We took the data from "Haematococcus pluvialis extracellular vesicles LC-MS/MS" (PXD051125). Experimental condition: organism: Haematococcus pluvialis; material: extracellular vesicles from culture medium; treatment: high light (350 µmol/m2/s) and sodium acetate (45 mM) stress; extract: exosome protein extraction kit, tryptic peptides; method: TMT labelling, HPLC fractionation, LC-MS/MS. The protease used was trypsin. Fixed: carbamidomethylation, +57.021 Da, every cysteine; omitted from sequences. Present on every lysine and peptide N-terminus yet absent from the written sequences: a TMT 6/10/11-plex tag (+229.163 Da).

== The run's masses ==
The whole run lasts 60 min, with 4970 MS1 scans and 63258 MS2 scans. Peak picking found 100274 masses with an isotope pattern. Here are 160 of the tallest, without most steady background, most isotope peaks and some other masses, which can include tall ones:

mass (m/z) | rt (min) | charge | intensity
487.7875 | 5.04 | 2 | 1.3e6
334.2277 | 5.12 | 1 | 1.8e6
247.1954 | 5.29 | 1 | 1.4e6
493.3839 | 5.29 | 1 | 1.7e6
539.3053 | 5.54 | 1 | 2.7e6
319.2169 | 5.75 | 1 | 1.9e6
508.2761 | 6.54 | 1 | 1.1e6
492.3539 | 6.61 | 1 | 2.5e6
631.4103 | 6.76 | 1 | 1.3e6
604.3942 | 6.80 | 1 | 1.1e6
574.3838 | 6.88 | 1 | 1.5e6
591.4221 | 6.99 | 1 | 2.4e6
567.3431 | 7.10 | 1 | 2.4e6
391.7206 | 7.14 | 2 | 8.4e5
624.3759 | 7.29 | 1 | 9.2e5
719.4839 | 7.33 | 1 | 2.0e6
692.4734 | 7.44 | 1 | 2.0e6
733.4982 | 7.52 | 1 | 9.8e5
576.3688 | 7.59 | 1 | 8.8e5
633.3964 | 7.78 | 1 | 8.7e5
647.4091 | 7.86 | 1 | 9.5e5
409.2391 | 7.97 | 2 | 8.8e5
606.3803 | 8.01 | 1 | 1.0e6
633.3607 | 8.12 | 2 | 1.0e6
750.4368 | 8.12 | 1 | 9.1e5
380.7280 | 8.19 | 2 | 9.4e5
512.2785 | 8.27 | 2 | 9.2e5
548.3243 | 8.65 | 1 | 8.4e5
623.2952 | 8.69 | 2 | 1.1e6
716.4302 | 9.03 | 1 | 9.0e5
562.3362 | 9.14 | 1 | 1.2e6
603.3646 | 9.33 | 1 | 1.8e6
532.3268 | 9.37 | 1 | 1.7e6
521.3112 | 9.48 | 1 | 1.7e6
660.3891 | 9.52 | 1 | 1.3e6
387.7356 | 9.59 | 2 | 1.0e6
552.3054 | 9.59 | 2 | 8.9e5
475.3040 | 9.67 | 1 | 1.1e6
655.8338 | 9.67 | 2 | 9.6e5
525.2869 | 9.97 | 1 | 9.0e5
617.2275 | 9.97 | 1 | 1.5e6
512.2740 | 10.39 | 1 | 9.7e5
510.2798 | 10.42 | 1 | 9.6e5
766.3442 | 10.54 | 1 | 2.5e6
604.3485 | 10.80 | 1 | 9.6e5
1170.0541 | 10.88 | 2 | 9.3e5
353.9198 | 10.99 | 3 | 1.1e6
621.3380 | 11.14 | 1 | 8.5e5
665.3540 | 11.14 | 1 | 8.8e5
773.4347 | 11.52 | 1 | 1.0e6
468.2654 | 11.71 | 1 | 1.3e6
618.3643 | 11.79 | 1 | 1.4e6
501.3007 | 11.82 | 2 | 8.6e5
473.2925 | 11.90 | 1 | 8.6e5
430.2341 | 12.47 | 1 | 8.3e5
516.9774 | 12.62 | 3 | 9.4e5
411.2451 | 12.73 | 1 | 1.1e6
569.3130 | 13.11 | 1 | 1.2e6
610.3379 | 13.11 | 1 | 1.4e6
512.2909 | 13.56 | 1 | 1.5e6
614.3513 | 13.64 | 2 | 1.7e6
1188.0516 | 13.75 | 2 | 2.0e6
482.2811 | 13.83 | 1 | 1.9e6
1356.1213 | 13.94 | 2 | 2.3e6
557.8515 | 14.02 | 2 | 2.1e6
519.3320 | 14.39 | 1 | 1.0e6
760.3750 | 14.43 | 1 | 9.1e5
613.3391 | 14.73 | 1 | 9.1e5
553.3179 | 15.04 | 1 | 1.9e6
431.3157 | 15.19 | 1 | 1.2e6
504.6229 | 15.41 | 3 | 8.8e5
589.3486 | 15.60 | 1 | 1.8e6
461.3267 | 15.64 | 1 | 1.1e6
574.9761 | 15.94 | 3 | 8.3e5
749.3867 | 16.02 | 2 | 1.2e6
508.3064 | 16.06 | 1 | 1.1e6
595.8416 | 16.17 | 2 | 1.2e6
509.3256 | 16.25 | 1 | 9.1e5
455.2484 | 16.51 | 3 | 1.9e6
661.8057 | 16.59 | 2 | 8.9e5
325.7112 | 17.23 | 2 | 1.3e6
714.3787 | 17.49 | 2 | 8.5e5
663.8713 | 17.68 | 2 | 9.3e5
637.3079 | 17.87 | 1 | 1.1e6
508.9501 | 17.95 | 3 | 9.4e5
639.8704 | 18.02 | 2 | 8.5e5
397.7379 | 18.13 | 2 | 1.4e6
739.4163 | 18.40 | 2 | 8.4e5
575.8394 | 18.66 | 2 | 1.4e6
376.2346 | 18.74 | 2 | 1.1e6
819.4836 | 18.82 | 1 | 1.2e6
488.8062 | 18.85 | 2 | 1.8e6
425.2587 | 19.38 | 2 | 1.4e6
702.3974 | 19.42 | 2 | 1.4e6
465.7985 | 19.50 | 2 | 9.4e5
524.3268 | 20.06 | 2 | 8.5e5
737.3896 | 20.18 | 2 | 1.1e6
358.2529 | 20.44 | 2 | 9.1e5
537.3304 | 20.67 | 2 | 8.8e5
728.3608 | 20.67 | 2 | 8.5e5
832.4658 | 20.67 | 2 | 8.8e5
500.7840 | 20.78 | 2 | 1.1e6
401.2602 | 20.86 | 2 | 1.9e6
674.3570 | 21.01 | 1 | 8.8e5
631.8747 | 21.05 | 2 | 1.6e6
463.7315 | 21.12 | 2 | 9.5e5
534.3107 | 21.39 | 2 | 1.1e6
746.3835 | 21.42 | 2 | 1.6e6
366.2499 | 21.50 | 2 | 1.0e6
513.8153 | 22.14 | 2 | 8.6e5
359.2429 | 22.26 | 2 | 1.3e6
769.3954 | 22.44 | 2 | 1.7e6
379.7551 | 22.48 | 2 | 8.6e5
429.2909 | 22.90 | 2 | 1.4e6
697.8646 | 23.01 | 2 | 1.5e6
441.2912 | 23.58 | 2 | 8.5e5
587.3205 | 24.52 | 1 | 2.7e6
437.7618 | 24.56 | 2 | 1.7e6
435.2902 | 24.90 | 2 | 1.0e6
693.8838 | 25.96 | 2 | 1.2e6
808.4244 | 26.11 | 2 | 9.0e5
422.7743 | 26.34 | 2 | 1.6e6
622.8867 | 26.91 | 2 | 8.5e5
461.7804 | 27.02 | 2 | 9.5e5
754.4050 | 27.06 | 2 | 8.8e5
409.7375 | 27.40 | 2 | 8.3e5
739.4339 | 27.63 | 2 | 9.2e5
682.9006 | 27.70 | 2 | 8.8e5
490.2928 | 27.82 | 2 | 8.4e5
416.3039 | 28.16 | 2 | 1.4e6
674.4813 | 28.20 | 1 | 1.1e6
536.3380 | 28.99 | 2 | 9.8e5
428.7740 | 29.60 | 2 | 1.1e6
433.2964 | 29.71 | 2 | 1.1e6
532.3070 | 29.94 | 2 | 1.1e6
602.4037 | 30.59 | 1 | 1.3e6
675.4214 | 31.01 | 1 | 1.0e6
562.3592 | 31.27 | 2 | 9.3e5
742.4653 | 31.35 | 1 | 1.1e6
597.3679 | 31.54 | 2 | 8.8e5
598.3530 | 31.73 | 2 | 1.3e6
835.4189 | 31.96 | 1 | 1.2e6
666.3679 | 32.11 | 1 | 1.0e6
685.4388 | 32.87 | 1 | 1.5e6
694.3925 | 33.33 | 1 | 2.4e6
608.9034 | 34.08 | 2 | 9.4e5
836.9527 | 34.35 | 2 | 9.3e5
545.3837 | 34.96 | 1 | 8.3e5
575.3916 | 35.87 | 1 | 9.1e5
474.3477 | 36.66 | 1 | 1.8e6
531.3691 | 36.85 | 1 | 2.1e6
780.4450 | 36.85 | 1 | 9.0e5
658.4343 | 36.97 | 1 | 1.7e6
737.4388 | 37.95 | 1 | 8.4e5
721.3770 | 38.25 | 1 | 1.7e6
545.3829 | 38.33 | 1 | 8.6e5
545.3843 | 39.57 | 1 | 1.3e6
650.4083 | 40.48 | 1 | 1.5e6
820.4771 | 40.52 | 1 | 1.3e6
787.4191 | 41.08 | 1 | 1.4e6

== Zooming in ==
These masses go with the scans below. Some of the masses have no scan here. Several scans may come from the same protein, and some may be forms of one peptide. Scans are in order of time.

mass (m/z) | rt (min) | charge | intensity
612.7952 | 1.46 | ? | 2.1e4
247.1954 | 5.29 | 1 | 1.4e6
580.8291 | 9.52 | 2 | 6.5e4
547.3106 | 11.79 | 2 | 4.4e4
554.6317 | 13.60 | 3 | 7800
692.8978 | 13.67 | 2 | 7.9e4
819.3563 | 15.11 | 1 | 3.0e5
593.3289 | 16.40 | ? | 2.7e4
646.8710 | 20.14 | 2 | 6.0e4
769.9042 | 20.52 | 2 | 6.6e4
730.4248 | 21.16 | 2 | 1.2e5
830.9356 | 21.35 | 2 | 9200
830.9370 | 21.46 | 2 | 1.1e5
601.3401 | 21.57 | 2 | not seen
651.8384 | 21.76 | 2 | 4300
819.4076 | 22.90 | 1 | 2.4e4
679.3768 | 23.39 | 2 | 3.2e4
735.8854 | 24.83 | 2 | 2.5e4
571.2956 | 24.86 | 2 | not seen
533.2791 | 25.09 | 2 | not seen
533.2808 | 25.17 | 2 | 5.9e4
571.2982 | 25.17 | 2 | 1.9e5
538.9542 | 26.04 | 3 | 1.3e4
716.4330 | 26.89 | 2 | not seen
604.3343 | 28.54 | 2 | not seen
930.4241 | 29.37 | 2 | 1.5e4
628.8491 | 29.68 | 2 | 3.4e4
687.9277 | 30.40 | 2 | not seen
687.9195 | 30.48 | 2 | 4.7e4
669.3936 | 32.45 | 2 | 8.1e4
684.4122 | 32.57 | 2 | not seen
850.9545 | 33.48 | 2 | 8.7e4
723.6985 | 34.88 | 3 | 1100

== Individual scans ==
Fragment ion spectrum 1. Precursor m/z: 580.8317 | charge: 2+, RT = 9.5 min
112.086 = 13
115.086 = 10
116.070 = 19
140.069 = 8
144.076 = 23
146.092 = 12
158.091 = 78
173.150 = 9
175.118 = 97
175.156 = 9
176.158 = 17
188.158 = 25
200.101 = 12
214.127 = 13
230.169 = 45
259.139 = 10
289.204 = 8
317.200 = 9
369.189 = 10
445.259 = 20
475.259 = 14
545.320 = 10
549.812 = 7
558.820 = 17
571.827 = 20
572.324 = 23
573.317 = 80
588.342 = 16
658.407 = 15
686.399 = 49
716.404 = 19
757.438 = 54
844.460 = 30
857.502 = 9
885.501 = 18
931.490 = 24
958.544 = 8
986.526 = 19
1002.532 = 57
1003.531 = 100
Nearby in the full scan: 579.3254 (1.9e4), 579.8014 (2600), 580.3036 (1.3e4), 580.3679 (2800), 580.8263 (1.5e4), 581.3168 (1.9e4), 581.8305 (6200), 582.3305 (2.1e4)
Marked peaks:
y1	175.118
b3	573.317
y1-NH3	158.091
b5	757.438
b4	686.399
cleaved tag	230.169
y7	844.460
prec-NH3(2+)	572.324
prec-H2O(2+)	571.827
b2	445.259
y6	716.404
b6	885.501
y5	588.342
a4	658.407
y4	475.259
immonium R-NH3	112.086
AQ internal	200.101
y2-NH3	259.139
a3	545.320
a6	857.502
b1	317.200
a1	289.204
Peptide call: SQQIAQTR
Conf.: 99%

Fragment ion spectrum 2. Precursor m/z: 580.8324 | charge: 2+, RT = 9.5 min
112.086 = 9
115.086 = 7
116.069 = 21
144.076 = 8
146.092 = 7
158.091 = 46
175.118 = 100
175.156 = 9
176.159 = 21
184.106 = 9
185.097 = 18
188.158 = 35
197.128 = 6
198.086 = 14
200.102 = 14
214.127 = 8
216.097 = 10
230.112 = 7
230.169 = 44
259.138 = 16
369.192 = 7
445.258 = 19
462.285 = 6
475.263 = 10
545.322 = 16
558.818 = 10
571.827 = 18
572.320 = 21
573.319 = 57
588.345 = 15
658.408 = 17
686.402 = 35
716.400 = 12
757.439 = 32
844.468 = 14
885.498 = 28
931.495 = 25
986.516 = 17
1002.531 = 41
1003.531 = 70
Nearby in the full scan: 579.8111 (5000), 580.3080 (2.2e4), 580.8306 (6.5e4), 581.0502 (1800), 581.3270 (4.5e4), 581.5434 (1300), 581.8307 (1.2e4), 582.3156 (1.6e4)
Same precursor as scan 1 and at about the same time. Shared peaks include that scan's b4, b5, b6, y1, y4, y5, y6 and y7.
Marked peaks:
y1	175.118
b3	573.319
y1-NH3	158.091
cleaved tag	230.169
b4	686.402
b5	757.439
b6	885.498
prec-NH3(2+)	572.320
b2	445.258
prec-H2O(2+)	571.827
a4	658.408
y2-NH3	259.138
a3	545.322
y5	588.345
y7	844.468
AQ internal	200.102
y6	716.400
y4	475.263
immonium R-NH3	112.086
QT internal	230.112
Peptide call: SQQIAQTR
Conf.: 99%

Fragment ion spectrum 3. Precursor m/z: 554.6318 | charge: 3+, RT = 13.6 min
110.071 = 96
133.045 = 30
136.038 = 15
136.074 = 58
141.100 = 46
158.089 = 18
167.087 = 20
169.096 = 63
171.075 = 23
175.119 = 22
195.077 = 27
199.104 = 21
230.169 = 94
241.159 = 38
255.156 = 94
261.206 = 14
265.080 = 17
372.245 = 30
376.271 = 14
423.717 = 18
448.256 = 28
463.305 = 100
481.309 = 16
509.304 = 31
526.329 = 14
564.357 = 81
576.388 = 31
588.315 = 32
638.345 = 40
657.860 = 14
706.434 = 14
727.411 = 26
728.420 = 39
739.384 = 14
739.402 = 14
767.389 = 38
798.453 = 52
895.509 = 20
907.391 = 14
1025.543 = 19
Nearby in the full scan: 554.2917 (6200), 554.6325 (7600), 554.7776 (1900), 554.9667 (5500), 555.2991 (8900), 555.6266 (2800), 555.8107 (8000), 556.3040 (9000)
Marked peaks:
y2	463.305
immonium H	110.071
b3(2+)	255.156
cleaved tag	230.169
y3	564.357
PA internal	169.096
immonium Y	136.074
y5	798.453
b4	638.345
b5	767.389
b3	509.304
b2	372.245
y6(2+)	448.256
y4	727.411
y6	895.509
b6-H2O(2+)	423.717
a3	481.309
y1	376.271
Peptide call: AAHEEPAYTSK
Conf.: 99%

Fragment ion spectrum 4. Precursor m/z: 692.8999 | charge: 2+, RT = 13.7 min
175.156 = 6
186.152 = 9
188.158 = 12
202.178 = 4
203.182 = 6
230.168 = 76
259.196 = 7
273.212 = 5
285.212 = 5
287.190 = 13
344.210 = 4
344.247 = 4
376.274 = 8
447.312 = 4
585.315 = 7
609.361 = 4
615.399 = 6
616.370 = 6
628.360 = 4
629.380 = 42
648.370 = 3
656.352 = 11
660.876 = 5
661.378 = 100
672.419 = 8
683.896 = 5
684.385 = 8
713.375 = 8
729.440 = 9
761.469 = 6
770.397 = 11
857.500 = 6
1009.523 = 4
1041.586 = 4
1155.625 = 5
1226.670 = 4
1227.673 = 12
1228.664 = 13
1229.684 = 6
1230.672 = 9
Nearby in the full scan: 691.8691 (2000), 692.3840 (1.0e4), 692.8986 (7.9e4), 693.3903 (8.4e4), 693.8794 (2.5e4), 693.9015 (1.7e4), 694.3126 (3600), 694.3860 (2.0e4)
Marked peaks:
cleaved tag	230.168
b1	287.190
b6	656.352
b8	770.397
y6	729.440
y1	376.274
prec-NH3(2+)	684.385
y5	672.419
b7	713.375
a1	259.196
b5	585.315
y4	615.399
y8	857.500
prec-H2O(2+)	683.896
y10	1041.586
a6	628.360
y2	447.312
b2	344.210
b11	1009.523
Peptide call: GGPSGAGGPAAK
Conf.: 99%

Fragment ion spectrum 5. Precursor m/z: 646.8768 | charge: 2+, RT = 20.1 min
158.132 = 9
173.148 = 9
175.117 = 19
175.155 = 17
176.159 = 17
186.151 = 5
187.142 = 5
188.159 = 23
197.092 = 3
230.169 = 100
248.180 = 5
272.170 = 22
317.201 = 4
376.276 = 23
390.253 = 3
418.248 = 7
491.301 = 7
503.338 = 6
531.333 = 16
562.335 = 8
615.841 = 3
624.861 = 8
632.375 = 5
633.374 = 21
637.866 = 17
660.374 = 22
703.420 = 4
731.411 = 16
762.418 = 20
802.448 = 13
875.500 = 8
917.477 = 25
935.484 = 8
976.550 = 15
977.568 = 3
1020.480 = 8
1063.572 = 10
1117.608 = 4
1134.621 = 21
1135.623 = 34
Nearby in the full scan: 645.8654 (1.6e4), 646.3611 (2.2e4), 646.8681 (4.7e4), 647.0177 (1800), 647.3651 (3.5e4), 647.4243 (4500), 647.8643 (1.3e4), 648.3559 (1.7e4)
Marked peaks:
cleaved tag	230.169
b7	917.477
y1	376.276
b4	660.374
y4	633.374
y5	762.418
prec-H2O(2+)	637.866
b3	531.333
b5	731.411
y7	976.550
b6	802.448
y3	562.335
y6	875.500
y2	491.301
b2	418.248
a3	503.338
a4	632.375
b1	317.201
a5	703.420
a2	390.253
Peptide call: STLEAADK
Conf.: 99%

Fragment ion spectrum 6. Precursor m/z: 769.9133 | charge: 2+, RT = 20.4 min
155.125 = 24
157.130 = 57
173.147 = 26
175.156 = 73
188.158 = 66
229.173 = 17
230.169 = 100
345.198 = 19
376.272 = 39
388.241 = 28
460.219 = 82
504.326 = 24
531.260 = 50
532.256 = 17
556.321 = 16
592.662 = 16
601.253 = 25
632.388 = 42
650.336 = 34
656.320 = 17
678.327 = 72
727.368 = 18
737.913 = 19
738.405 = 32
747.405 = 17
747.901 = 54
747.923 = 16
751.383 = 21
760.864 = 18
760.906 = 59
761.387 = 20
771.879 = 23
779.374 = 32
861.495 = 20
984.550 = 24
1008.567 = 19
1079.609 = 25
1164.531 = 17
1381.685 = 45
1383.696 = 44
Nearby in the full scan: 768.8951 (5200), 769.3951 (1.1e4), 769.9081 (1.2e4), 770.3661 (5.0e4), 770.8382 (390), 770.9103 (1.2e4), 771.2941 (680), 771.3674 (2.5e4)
Marked peaks:
cleaved tag	230.169
b2	460.219
b4	678.327
prec-H2O(2+)	760.906
b3	531.260
y3	632.388
y1	376.272
a4	650.336
b5	779.374
y7	1079.609
y2	504.326
a5	751.383
prec-NH3(2+)	761.387
y5	861.495
y6	1008.567
b1	345.198
Peptide call: DDAFTQQQK
Conf.: 99%

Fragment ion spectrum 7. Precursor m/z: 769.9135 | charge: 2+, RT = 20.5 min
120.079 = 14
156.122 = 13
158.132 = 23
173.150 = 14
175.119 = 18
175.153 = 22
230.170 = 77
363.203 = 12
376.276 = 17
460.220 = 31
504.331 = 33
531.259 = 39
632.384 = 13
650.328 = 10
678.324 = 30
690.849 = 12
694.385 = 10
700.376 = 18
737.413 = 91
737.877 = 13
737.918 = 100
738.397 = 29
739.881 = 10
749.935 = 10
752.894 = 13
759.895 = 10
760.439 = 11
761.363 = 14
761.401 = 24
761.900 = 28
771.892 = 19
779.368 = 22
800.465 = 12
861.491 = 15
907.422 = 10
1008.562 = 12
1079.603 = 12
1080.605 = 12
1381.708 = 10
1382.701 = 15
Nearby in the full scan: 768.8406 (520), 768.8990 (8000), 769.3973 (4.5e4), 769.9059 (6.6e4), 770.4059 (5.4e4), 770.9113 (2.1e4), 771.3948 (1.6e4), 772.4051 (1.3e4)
Same precursor as scan 6 and at about the same time. Shared peaks include that scan's b4, b5, y1, y2, y3, y5, y6 and y7.
Marked peaks:
cleaved tag	230.170
b3	531.259
y2	504.331
b2	460.220
b4	678.324
prec-NH3(2+) isotope	761.900
prec-NH3(2+)	761.401
b5	779.368
y1	376.276
y5	861.491
b5-H2O	761.363
immonium F	120.079
y3	632.384
y6	1008.562
y7 isotope	1080.605
y7	1079.603
y4	760.439
a4	650.328
b6	907.422
Peptide call: DDAFTQQQK
Conf.: 99%

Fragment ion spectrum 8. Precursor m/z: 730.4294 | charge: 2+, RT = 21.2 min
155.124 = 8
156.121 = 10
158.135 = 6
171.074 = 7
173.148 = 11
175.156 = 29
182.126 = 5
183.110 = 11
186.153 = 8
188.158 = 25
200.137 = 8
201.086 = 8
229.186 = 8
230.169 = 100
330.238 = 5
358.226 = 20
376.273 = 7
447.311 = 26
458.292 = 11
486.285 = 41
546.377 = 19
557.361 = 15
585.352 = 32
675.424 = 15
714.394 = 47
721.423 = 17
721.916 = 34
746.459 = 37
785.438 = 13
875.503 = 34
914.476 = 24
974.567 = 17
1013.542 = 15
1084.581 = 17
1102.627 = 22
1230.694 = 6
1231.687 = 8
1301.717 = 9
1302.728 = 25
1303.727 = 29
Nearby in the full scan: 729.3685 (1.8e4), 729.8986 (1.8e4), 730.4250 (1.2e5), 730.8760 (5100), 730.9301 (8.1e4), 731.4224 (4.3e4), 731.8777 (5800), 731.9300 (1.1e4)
Marked peaks:
cleaved tag	230.169
b4	714.394
b2	486.285
y5	746.459
prec-NH3(2+)	721.916
y6	875.503
b3	585.352
y2	447.311
b6	914.476
y8	1102.627
b1	358.226
y3	546.377
b8	1084.581
prec-H2O(2+)	721.423
y7	974.567
y4	675.424
b7	1013.542
a3	557.361
b5	785.438
a2	458.292
EA internal	201.086
y1	376.273
a1	330.238
Peptide call: QQVEAEVAK
Conf.: 99%

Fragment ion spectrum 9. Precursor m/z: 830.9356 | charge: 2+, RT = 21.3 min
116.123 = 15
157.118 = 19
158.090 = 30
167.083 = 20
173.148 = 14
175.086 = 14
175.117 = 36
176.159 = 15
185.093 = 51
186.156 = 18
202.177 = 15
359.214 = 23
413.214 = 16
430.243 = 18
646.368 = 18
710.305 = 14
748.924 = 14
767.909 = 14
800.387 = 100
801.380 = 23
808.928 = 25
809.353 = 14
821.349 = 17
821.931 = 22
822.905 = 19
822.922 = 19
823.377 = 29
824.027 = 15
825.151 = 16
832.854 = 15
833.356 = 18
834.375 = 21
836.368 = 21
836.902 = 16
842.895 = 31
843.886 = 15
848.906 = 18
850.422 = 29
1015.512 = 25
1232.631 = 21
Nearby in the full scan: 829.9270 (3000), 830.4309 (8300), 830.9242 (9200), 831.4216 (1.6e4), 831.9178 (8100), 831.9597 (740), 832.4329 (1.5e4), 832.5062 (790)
Marked peaks:
y1	175.117
y1-NH3	158.090
y10	1015.512
b1	359.214
prec-H2O(2+)	821.931
b4	646.368
y4	430.243
y4-NH3	413.214
Peptide call: ESVTALQSGEPSAR
Conf.: 90%

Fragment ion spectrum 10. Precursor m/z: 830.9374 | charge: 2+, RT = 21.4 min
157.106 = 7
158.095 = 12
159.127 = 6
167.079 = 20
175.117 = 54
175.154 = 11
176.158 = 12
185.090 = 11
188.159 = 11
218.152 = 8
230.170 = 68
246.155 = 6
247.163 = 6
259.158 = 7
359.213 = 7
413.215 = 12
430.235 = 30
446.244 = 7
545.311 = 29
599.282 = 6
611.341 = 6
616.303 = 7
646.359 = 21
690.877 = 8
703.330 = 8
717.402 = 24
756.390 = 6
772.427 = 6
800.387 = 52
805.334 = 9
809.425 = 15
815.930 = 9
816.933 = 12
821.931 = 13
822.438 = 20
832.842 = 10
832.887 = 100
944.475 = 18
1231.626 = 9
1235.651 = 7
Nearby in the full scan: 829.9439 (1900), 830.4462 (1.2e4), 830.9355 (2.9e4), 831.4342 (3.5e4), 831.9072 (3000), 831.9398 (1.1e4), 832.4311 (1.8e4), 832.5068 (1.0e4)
The same precursor as scan 9 and at about the same time. The peaks in common include scan 9's b1, b4, y1 and y4.
Marked peaks:
cleaved tag	230.170
y1	175.117
y4	430.235
b3	545.311
b5	717.402
b4	646.359
PS-H2O internal	167.079
prec-NH3(2+)	822.438
y9	944.475
prec-H2O(2+)	821.931
y1-NH3	158.095
y4-NH3	413.215
PS internal	185.090
b10	1231.626
y7	703.330
b2	446.244
y6	616.303
y1-H2O	157.106
b1	359.213
y2	246.155
y6-NH3	599.282
Peptide call: ESVTALQSGEPSAR
Conf.: 99%

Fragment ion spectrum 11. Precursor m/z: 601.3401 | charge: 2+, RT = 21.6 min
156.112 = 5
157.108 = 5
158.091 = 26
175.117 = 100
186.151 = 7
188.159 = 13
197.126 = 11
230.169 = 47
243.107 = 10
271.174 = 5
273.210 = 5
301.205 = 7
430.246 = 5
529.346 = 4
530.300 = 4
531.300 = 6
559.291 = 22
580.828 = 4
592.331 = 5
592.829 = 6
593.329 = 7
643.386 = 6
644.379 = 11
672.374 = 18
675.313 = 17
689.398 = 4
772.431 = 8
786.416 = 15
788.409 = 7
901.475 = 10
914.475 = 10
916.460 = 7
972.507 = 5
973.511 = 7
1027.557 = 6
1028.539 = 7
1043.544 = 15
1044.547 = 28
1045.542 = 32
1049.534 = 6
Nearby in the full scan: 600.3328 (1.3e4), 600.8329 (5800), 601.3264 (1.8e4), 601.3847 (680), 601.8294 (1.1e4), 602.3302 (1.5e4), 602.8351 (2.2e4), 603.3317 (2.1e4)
Marked peaks:
y1	175.117
cleaved tag	230.169
y1-NH3	158.091
b3	559.291
b4	672.374
b5	786.416
a4	644.379
b6	914.475
y7	901.475
NQ internal	243.107
y6	772.431
b1	301.205
prec-NH3(2+) isotope	593.329
b7	1027.557
y5	643.386
a3	531.300
prec-NH3(2+)	592.829
prec-H2O(2+)	592.331
b2	430.246
y1-H2O	157.108
a1	273.210
y2-NH3	271.174
y4	530.300
Peptide call: AEEINQLR
Conf.: 99%

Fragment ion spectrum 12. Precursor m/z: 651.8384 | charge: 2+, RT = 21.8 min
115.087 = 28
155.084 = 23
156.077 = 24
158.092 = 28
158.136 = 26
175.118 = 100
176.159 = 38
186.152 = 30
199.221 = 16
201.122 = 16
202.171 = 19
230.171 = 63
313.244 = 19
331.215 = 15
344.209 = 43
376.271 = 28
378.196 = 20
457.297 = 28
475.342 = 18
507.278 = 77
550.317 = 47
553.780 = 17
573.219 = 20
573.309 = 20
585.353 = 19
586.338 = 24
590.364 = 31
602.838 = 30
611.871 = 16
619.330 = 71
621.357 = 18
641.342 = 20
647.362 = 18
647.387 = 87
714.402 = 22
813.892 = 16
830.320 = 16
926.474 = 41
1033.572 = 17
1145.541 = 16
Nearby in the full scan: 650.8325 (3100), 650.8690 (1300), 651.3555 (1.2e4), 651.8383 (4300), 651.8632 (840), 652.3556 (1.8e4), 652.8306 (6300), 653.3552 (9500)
Marked peaks:
y1	175.118
cleaved tag	230.171
b1	344.209
b7	926.474
y1-NH3	158.092
b2	457.297
b3	586.338
b5	714.402
Peptide call: NIEAGPDAMR
Conf.: 99%

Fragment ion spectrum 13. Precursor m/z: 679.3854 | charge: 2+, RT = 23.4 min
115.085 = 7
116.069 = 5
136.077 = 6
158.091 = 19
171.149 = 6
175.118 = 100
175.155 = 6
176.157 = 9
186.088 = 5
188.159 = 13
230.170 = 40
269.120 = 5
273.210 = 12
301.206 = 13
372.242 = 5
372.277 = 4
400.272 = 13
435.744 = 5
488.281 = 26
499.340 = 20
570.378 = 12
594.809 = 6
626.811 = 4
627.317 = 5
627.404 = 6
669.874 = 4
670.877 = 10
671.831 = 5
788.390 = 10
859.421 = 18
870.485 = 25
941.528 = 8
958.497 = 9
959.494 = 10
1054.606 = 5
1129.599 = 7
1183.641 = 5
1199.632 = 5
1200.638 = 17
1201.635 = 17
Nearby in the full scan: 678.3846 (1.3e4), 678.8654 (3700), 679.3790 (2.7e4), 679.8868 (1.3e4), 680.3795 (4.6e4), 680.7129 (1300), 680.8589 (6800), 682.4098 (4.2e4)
Marked peaks:
y1	175.118
cleaved tag	230.170
y4	488.281
b7	870.485
b3	499.340
y1-NH3	158.091
y8	859.421
b1	301.206
b2	400.272
b4	570.378
a1	273.210
y9 isotope	959.494
prec-NH3(2+)	670.877
y7	788.390
y9	958.497
b8	941.528
b5	627.404
GQ internal	186.088
b10	1183.641
b9	1054.606
a2	372.277
Peptide call: AVVAGQDALER
Conf.: 99%

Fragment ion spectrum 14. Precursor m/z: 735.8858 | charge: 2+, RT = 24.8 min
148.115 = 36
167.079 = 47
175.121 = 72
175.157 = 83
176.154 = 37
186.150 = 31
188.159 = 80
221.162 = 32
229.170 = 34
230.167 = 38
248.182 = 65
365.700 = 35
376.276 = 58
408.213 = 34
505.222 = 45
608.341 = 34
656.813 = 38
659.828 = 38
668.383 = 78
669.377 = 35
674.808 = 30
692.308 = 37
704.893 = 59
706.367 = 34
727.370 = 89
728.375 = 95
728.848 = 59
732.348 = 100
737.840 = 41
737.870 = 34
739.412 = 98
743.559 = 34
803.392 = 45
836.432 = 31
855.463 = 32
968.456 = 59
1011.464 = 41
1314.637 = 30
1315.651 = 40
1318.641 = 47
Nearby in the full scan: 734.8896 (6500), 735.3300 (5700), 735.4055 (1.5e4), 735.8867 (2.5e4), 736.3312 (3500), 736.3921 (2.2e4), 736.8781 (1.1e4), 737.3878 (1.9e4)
Marked peaks:
b4	732.348
y4	739.412
prec-NH3(2+)	727.370
y3	668.383
y1	376.276
b5	803.392
b2	505.222
cleaved tag	230.167
y5-NH3	836.432
Peptide call: CDLNAYEK
Conf.: 95%

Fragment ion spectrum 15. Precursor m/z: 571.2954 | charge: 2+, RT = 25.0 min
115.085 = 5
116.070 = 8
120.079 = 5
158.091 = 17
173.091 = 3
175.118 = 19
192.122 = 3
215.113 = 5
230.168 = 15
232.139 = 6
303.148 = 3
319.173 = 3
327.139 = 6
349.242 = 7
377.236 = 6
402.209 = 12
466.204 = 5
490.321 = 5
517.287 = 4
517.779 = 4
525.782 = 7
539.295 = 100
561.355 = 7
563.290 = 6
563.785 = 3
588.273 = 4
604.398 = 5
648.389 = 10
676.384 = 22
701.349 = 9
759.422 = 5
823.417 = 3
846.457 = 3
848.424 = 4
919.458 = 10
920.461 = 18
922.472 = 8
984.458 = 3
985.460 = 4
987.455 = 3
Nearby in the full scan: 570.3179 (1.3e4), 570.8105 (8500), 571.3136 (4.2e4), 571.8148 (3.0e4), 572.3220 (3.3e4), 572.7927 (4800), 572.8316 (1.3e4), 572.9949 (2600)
Marked peaks:
prec-CH4SO(2+)	539.295
b4	676.384
y1	175.118
y1-NH3	158.091
cleaved tag	230.168
y4-CH4SO	402.209
a4	648.389
y7-CH4SO	701.349
b3	561.355
a1	349.242
b1	377.236
y2	232.139
b2	490.321
immonium F	120.079
y4	466.204
y2-NH3	215.113
b5-CH4SO	759.422
y6-CH4SO	588.273
b6-CH4SO	846.457
y3	319.173
b5	823.417
Peptide call: FLADM[Oxidation]SGR
Conf.: 99%

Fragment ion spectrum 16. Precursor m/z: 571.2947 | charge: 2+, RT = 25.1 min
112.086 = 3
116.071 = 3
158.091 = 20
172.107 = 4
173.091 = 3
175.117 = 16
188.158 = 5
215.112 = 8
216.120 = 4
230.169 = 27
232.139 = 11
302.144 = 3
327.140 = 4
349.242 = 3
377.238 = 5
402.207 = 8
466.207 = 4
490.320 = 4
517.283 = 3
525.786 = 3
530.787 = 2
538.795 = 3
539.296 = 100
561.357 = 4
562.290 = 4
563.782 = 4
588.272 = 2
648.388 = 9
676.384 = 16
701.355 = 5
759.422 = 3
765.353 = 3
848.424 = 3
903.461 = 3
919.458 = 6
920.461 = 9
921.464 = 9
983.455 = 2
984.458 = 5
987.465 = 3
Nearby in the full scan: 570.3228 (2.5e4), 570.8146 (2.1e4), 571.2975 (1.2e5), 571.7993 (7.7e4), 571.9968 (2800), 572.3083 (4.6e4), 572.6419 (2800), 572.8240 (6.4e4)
Same precursor as scan 15 and at about the same time. Recurring here: scan 15's b1, b2, b3, b4, y1, y2 and y4.
Marked peaks:
prec-CH4SO(2+)	539.296
cleaved tag	230.169
y1-NH3	158.091
b4	676.384
y1	175.117
y2	232.139
a4	648.388
y2-NH3	215.112
y4-CH4SO	402.207
b1	377.238
y7-CH4SO	701.355
b2	490.320
b3	561.357
y4	466.207
prec-H2O(2+)	562.290
a1	349.242
b5-CH4SO	759.422
immonium R-NH3	112.086
y7	765.353
y3-NH3	302.144
y6-CH4SO	588.272
Peptide call: FLADM[Oxidation]SGR
Conf.: 99%

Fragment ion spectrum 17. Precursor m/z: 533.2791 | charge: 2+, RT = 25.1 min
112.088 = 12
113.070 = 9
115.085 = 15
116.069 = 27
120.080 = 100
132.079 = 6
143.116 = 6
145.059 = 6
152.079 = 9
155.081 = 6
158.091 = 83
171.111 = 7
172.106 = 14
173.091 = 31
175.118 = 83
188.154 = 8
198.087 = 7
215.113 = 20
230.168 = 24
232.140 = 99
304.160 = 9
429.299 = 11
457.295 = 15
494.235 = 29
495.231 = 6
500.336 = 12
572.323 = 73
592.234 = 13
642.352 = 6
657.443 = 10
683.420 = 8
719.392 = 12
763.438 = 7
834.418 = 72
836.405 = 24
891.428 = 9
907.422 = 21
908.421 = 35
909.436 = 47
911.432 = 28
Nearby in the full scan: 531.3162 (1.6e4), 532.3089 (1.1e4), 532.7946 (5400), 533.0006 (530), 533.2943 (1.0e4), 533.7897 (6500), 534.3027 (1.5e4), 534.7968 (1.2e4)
Marked peaks:
immonium F	120.080
y2	232.140
y1-NH3	158.091
y1	175.118
b4	572.323
b6	834.418
y4	494.235
cleaved tag	230.168
y2-NH3	215.113
b3	457.295
y5-NH3	592.234
b5	719.392
a3	429.299
GL internal	171.111
GL-CO internal	143.116
Peptide call: GGLDFDGR
Conf.: 95%

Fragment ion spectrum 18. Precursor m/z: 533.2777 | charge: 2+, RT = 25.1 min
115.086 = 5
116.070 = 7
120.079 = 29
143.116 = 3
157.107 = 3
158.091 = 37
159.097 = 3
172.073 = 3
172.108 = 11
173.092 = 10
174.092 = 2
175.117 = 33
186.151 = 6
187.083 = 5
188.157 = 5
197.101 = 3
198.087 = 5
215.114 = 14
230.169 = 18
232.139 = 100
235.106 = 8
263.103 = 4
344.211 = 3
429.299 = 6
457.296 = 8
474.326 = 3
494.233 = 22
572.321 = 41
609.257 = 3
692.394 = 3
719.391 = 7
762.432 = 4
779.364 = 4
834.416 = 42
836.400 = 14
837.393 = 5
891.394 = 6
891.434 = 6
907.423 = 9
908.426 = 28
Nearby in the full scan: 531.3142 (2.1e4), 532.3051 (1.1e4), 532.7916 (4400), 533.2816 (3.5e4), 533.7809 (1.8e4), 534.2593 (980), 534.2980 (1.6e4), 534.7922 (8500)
Same precursor as scan 17 and at about the same time. Shared peaks include scan 17's b3, b4, b5, b6, y1, y2 and y4.
Marked peaks:
y2	232.139
b6	834.416
b4	572.321
y1-NH3	158.091
y1	175.117
immonium F	120.079
y4	494.233
cleaved tag	230.169
y2-NH3	215.114
DF-CO internal	235.106
b3	457.296
b5	719.391
b7	891.434
a3	429.299
y7	779.364
DF internal	263.103
y1-H2O	157.107
y5	609.257
b2	344.211
Peptide call: GGLDFDGR
Conf.: 99%

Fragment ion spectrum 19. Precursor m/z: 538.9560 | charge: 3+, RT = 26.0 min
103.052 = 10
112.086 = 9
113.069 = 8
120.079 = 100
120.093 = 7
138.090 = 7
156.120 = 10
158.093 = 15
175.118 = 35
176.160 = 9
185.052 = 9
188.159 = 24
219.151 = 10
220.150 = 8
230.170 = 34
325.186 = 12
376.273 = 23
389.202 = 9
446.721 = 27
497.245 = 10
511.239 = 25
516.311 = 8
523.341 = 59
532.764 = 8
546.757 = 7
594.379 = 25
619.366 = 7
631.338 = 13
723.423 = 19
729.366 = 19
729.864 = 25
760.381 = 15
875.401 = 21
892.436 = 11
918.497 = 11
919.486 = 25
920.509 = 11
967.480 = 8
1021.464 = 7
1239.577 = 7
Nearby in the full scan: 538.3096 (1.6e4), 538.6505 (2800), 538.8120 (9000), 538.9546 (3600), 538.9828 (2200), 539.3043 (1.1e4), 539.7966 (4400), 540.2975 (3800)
Marked peaks:
immonium F	120.079
y2	523.341
cleaved tag	230.170
b5(2+)	446.721
y3	594.379
b6(2+)	511.239
y1	376.273
b5-NH3	875.401
y4	723.423
b4-NH3	760.381
b3-NH3	631.338
b5	892.436
b4(2+)	389.202
immonium R-NH3	112.086
y7-H2O(2+)	532.764
b2-NH3	516.311
y6	967.480
b6	1021.464
b7(2+)	546.757
b8	1239.577
Peptide call: RFDEDEAFK
Conf.: 99%

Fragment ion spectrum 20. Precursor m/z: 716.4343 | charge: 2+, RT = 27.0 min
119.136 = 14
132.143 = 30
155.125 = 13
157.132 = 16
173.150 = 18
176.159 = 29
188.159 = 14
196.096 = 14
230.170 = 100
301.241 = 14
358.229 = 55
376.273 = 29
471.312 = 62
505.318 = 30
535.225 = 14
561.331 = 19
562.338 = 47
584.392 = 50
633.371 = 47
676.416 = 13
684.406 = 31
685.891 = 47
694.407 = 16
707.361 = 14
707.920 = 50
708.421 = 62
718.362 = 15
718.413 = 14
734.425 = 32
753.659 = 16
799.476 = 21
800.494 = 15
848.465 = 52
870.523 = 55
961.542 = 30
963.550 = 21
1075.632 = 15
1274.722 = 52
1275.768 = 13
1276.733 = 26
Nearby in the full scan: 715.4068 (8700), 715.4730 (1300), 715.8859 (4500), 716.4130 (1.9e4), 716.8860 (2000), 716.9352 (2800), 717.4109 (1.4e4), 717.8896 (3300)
Marked peaks:
cleaved tag	230.170
prec-NH3(2+) isotope	708.421
b2	471.312
b6	870.523
b1	358.229
y6	848.465
prec-NH3(2+)	707.920
b3	584.392
y4	633.371
y3	562.338
y5	734.425
y2	505.318
y7	961.542
y1	376.273
b5	799.476
Peptide call: QLLNTAGEK
Conf.: 99%

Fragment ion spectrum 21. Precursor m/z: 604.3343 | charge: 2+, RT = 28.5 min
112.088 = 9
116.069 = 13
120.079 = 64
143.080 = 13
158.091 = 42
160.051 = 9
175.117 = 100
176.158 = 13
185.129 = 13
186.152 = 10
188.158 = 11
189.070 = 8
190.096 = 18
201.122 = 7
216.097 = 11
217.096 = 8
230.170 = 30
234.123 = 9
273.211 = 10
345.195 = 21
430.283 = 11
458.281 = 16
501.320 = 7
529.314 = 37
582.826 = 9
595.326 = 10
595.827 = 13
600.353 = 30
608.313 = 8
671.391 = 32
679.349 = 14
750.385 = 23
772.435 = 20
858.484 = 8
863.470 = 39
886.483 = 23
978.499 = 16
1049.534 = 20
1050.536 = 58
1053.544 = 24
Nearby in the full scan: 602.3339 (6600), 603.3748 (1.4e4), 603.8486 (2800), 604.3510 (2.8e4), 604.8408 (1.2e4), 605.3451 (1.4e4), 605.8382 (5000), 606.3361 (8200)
Marked peaks:
y1	175.117
immonium F	120.079
y1-NH3	158.091
y8	863.470
b3	529.314
b5	671.391
b4	600.353
cleaved tag	230.170
y7	750.385
b7	886.483
b1	345.195
b6	772.435
b2	458.281
y6	679.349
AA internal	143.080
LA internal	185.129
prec-NH3(2+)	595.827
a2	430.283
TN internal	216.097
prec-H2O(2+)	595.326
immonium R-NH3	112.088
a7	858.484
y5	608.313
a3	501.320
Peptide call: DLAAATNFR
Conf.: 99%

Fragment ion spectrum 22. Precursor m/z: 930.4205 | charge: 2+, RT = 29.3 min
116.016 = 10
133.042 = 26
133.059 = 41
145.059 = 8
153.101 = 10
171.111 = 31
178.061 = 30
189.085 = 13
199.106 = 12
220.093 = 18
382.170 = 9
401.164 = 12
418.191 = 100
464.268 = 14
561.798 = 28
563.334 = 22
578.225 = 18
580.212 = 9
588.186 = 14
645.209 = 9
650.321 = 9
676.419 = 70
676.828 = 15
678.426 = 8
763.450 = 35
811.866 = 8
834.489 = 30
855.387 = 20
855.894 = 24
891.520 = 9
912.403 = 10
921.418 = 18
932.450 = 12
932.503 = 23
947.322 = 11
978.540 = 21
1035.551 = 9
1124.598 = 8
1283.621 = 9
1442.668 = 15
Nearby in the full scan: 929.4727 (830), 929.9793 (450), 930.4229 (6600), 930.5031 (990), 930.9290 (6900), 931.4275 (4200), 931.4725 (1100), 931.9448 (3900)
Marked peaks:
y4	418.191
b4	676.419
y1	133.059
b5	763.450
AV internal	171.111
b6	834.489
immonium C(cam)	133.042
b3	563.334
b8	978.540
y5	578.225
prec-H2O(2+)	921.418
y2	220.093
b12	1442.668
b2	464.268
TS internal	189.085
y4-NH3	401.164
PT internal	199.106
b7	891.520
b9	1035.551
GS internal	145.059
Peptide call: YAVISAGSGSCCPTSN
Conf.: 99%

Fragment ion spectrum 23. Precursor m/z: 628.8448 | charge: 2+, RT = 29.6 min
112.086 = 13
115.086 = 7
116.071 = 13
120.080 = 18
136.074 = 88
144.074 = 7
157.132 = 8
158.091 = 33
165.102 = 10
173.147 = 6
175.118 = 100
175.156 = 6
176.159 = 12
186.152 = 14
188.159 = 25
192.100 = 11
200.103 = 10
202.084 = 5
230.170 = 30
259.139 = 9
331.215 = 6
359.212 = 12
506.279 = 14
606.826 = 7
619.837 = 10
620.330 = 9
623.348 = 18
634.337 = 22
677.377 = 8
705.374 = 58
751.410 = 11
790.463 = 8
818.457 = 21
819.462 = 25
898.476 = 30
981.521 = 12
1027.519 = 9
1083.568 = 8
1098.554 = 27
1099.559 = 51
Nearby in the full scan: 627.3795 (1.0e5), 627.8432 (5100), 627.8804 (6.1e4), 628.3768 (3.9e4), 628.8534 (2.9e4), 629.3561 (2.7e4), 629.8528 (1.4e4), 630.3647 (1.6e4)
Marked peaks:
y1	175.118
immonium Y	136.074
b4	705.374
y1-NH3	158.091
y7	898.476
cleaved tag	230.170
b3	634.337
b5	818.457
immonium F	120.080
y5	623.348
b2	506.279
immonium R-NH3	112.086
b6	981.521
b1	359.212
y6	751.410
prec-H2O(2+)	619.837
QA internal	200.103
prec-NH3(2+)	620.330
y2-NH3	259.139
a4	677.377
a5	790.463
a1	331.215
Peptide call: EFQAIYTR
Conf.: 99%

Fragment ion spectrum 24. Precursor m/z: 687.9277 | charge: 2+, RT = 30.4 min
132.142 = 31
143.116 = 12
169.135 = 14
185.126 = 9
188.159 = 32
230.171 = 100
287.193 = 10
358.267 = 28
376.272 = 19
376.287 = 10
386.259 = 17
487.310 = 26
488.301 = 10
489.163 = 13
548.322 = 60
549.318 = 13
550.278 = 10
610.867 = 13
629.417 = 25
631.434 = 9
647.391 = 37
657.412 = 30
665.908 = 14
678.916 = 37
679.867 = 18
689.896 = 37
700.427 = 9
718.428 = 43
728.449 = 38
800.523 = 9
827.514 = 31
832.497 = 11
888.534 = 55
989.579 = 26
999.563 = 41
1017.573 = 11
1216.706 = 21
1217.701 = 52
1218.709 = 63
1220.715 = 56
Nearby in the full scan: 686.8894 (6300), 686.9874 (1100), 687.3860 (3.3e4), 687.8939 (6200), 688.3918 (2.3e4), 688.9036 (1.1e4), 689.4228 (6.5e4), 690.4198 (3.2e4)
Marked peaks:
cleaved tag	230.171
y3	548.322
y7	888.534
y5	718.428
b9	999.563
b6	728.449
y4	647.391
prec-H2O(2+)	678.916
b7	827.514
b5	657.412
a2	358.267
y8	989.579
b3	487.310
a5	629.417
y1	376.272
b2	386.259
b1	287.193
LA internal	185.126
Peptide call: GVTGLAVGDK
Conf.: 90%

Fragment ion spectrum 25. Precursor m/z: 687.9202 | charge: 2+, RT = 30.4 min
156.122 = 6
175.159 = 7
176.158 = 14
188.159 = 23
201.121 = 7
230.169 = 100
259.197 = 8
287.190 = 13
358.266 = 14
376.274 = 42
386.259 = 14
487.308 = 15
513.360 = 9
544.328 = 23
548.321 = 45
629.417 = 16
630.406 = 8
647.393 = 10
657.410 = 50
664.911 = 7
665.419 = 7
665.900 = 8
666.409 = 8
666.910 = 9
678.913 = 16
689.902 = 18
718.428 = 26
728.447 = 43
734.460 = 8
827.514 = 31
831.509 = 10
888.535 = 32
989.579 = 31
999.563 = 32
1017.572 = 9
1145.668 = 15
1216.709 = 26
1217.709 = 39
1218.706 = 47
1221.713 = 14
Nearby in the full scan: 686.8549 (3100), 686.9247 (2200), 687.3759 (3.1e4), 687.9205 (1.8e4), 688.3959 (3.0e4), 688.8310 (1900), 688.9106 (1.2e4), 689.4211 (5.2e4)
Same precursor as scan 24 and at about the same time. Shared peaks include that scan's b7, b9, y1, y3, y4, y5, y7 and y8.
Marked peaks:
cleaved tag	230.169
b5	657.410
y3	548.321
b6	728.447
y1	376.274
y7	888.535
b9	999.563
y8	989.579
b7	827.514
y5	718.428
b4	544.328
a5	629.417
prec-H2O(2+)	678.913
b3	487.308
a2	358.266
b2	386.259
b1	287.190
y4	647.393
y6	831.509
a1	259.197
VT internal	201.121
Peptide call: GVTGLAVGDK
Conf.: 99%

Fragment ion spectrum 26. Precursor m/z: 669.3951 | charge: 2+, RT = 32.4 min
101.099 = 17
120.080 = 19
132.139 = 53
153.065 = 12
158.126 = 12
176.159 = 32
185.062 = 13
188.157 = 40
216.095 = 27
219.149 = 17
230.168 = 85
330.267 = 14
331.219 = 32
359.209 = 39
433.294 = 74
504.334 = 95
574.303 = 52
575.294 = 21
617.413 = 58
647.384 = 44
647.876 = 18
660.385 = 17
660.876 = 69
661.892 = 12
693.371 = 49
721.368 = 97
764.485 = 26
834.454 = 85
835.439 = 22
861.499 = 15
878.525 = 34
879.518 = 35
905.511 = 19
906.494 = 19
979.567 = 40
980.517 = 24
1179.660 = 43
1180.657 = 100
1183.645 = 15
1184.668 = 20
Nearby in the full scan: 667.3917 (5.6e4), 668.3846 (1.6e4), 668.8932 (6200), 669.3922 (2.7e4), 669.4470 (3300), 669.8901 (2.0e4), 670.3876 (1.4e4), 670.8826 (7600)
Marked peaks:
b4	721.368
y3	504.334
b5	834.454
cleaved tag	230.168
y2	433.294
prec-NH3(2+)	660.876
y4	617.413
b3	574.303
a4	693.371
y7	979.567
b1	359.209
y6	878.525
a1	331.219
TN internal	216.095
y5	764.485
immonium F	120.080
prec-H2O(2+)	660.385
y6-NH3	861.499
Peptide call: ETNFLAGK
Conf.: 99%

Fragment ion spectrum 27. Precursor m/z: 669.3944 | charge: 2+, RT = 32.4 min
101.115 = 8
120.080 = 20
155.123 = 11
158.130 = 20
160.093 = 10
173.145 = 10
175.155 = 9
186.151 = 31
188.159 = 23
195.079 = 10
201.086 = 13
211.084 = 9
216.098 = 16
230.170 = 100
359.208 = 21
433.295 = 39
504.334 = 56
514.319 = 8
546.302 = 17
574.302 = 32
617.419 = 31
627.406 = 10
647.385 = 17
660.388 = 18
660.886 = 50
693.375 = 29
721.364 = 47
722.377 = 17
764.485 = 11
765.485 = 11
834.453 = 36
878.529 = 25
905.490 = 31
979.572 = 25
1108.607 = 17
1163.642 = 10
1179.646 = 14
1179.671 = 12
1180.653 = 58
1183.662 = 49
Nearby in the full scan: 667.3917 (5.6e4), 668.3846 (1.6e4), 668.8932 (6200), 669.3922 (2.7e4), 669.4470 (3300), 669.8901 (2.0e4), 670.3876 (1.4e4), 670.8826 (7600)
Same precursor as scan 26 and at about the same time. Shared peaks include scan 26's b4, b5, y2, y3, y4, y5, y6 and y7.
Marked peaks:
cleaved tag	230.170
y3	504.334
prec-NH3(2+)	660.886
b4	721.364
y2	433.295
b5	834.453
b3	574.302
y4	617.419
b6	905.490
a4	693.375
y7	979.572
y6	878.529
b1	359.208
immonium F	120.080
prec-H2O(2+)	660.388
a3	546.302
TN internal	216.098
y5	764.485
Peptide call: ETNFLAGK
Conf.: 99%

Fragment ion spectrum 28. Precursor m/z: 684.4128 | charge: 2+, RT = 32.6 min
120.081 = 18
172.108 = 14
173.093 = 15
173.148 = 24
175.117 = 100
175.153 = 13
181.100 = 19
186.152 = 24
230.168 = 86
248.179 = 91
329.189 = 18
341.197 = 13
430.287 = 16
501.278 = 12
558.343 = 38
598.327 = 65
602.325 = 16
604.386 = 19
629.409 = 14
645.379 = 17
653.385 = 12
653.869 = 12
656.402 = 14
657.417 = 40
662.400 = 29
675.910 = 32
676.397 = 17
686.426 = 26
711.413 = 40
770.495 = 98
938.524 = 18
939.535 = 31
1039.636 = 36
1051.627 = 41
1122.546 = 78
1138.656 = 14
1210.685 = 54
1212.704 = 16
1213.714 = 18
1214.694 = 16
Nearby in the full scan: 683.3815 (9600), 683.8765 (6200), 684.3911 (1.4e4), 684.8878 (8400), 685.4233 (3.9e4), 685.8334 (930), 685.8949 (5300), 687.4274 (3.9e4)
Marked peaks:
y1	175.117
b5	770.495
cleaved tag	230.168
y6	598.327
y10	1051.627
b4	657.417
y7	711.413
b3	558.343
b8	1039.636
prec-NH3(2+)	675.910
y3	329.189
y9	938.524
b2	430.287
TA internal	173.093
y5	501.278
Peptide call: SIQVLPTAPGR
Conf.: 99%

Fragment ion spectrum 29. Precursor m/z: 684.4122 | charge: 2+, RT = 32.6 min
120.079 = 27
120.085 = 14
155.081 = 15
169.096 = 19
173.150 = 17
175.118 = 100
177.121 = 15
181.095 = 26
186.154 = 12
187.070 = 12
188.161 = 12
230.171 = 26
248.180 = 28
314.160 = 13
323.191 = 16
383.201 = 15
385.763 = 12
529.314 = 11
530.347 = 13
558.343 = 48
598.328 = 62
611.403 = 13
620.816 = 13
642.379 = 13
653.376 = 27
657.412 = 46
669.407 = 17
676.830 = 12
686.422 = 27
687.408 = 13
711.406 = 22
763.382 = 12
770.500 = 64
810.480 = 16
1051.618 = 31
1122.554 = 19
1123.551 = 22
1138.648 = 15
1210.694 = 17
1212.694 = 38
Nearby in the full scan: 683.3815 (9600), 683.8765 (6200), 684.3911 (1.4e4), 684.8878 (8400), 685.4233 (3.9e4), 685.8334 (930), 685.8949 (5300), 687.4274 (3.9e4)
The same precursor as scan 28 and at about the same time. Shared peaks include scan 28's b3, b4, b5, y1, y6, y7 and y10.
Marked peaks:
y1	175.118
b5	770.500
y6	598.328
b3	558.343
b4	657.412
y10	1051.618
cleaved tag	230.171
y7	711.406
AP internal	169.096
y8	810.480
y4-NH3	383.201
PG internal	155.081
a3	530.347
Peptide call: SIQVLPTAPGR
Conf.: 99%

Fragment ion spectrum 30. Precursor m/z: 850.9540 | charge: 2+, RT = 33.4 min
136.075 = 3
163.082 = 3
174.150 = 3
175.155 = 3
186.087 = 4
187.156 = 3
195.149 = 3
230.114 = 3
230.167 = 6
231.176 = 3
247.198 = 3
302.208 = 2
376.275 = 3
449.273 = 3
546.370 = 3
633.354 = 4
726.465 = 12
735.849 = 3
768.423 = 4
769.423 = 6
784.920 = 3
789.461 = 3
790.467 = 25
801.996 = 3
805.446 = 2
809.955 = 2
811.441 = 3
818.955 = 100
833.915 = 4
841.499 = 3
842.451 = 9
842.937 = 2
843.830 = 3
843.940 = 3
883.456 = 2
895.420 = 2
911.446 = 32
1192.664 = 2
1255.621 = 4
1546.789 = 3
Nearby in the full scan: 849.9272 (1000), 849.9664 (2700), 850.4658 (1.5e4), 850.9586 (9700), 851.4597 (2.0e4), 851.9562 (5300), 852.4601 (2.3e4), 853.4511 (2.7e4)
Marked peaks:
prec-CH4SO(2+)	818.955
b6	911.446
y5	790.467
prec-NH3(2+)	842.451
b4	633.354
y1	376.275
immonium Y	136.075
y6-CH4SO	841.499
a6	883.456
Peptide call: AFANYDPM[Oxidation]VAK
Conf.: 90%

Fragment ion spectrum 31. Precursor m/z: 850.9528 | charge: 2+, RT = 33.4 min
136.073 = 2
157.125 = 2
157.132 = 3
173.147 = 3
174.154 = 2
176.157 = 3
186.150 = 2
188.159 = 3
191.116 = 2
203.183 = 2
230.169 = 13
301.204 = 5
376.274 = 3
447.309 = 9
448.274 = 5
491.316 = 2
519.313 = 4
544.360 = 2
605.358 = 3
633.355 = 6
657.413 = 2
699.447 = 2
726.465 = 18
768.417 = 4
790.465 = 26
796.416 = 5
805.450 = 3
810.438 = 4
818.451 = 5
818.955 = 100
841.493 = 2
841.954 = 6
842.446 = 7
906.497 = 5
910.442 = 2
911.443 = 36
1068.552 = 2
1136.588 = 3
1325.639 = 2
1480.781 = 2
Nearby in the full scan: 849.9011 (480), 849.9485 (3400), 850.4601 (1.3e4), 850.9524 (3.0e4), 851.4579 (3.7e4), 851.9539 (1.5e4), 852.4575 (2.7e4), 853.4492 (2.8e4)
Same precursor as scan 30 and at about the same time. Recurring here: scan 30's b4, b6, y1 and y5.
Marked peaks:
prec-CH4SO(2+)	818.955
b6	911.443
y5	790.465
y5-CH4SO	726.465
cleaved tag	230.169
y2	447.309
prec-NH3(2+)	842.446
b4	633.355
prec-H2O(2+)	841.954
b5	796.416
b1	301.204
b2	448.274
b3	519.313
a5	768.417
y1	376.274
a4	605.358
y7	1068.552
y6-CH4SO	841.493
immonium Y	136.073
a3	491.316
b10	1325.639
Peptide call: AFANYDPM[Oxidation]VAK
Conf.: 99%

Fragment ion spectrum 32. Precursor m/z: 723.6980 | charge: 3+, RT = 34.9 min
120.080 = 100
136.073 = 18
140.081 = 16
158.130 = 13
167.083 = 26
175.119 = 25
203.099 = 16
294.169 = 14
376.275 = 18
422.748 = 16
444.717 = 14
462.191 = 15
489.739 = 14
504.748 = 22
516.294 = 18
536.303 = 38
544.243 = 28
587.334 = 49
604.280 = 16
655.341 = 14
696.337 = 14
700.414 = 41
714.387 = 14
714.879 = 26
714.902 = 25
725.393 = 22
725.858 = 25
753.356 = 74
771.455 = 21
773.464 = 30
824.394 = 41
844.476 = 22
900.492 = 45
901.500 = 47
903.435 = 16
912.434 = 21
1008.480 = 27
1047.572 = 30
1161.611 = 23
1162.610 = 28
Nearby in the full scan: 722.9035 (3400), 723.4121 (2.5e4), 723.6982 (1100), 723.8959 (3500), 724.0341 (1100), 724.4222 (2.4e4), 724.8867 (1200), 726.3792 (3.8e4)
Marked peaks:
immonium F	120.080
y4	753.356
b4	587.334
b7 isotope	901.500
b7	900.492
y5	824.394
b5	700.414
y2	536.303
b8	1047.572
b9 isotope	1162.610
y7	1008.480
b9	1161.611
y7(2+)	504.748
b6	771.455
b3	516.294
y1	376.275
y3	696.337
Peptide call: ASQALAEFNPSAGCCK
Conf.: 99%

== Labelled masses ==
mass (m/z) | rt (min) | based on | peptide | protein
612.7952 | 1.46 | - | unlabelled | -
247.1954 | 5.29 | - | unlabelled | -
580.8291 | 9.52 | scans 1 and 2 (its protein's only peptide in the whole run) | SQQIAQTR | Uncharacterized protein (A0A699YUI7) (rests on one peptide)
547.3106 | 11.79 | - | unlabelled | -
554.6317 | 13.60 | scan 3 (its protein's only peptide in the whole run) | AAHEEPAYTSK | Uncharacterized protein (A0A699Y9M5) (rests on one peptide)
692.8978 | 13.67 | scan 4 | GGPSGAGGPAAK | Tiny macrocysts protein C (A0A699YDK0)
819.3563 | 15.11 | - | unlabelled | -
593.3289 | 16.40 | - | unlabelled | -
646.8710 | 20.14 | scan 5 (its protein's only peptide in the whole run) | STLEAADK | Iron-sulfur cluster assembly protein (A0A699YKD0) (rests on one peptide)
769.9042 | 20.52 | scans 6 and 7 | DDAFTQQQK | coproporphyrinogen oxidase (A0A699YB31)
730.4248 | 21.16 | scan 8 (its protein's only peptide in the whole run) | QQVEAEVAK | CBS domain-containing protein (A0A699Y8J0) (rests on one peptide)
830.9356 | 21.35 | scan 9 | ESVTALQSGEPSAR | arginine--tRNA ligase (A0A699YST7)
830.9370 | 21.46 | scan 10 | ESVTALQSGEPSAR | arginine--tRNA ligase (A0A699YST7)
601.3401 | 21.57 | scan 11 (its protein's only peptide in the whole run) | AEEINQLR | Alpha-1,4 glucan phosphorylase (A0A699Z5S4) (rests on one peptide)
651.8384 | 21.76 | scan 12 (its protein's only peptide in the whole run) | NIEAGPDAMR | BP28CT domain-containing protein (A0A699YX15) (rests on one peptide)
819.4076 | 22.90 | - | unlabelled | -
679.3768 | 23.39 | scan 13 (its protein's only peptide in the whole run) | AVVAGQDALER | Nsp1_C domain-containing protein (A0A699Z7U6) (rests on one peptide)
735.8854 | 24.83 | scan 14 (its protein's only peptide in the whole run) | CDLNAYEK | Glycine--tRNA ligase (A0A699Z189) (rests on one peptide)
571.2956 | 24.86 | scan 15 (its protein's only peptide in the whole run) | FLADM[Oxidation]SGR | Strictosidine synthase (A0A699ZKW0) (rests on one peptide)
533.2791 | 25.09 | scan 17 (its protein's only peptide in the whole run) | GGLDFDGR | ACB domain-containing protein (A0A699YR31) (rests on one peptide)
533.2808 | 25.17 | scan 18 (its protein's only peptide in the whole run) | GGLDFDGR | ACB domain-containing protein (A0A699YR31) (rests on one peptide)
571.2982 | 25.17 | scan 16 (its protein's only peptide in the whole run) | FLADM[Oxidation]SGR | Strictosidine synthase (A0A699ZKW0) (rests on one peptide)
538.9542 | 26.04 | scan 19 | RFDEDEAFK | arginine--tRNA ligase (A0A699YST7)
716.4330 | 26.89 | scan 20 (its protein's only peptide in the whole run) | QLLNTAGEK | ATPase AAA-type core domain-containing protein (A0A699Z0X8) (rests on one peptide)
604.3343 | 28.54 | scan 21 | DLAAATNFR | arginine--tRNA ligase (A0A699YST7)
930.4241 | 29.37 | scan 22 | YAVISAGSGSCCPTSN | DUF3707 domain-containing protein (A0A699YMV1)
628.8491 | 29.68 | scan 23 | EFQAIYTR | arginine--tRNA ligase (A0A699YST7)
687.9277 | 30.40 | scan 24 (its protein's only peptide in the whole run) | GVTGLAVGDK | GroES-like zinc-binding alcohol dehydrogenase family protein (A0A699ZAB8) (rests on one peptide)
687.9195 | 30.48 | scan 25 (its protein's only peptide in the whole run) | GVTGLAVGDK | GroES-like zinc-binding alcohol dehydrogenase family protein (A0A699ZAB8) (rests on one peptide)
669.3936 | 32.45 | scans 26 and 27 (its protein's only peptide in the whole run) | ETNFLAGK | Metallophos domain-containing protein (A0A699ZIL7) (rests on one peptide)
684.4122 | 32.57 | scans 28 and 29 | SIQVLPTAPGR | DUF3707 domain-containing protein (A0A699YMV1)
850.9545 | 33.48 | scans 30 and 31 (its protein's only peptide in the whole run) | AFANYDPM[Oxidation]VAK | Uncharacterized protein (A0A699Y7J8) (rests on one peptide)
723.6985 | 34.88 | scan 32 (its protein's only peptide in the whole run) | ASQALAEFNPSAGCCK | Uncharacterized protein (A0A699YRB8) (rests on one peptide)

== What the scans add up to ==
- Scans 9, 10, 19, 21 and 23: 4 peptides of arginine--tRNA ligase (HaLaN_09114, A0A699YST7, Haematococcus lacustris). These scans cover residues 4-12, 131-139, 144-157 and 170-177 of its 229 residues.
- Scans 22, 28 and 29: 2 peptides of DUF3707 domain-containing protein (HaLaN_06928, A0A699YMV1, Haematococcus lacustris). These scans cover residues 30-40 and 85-100 of its 198 residues.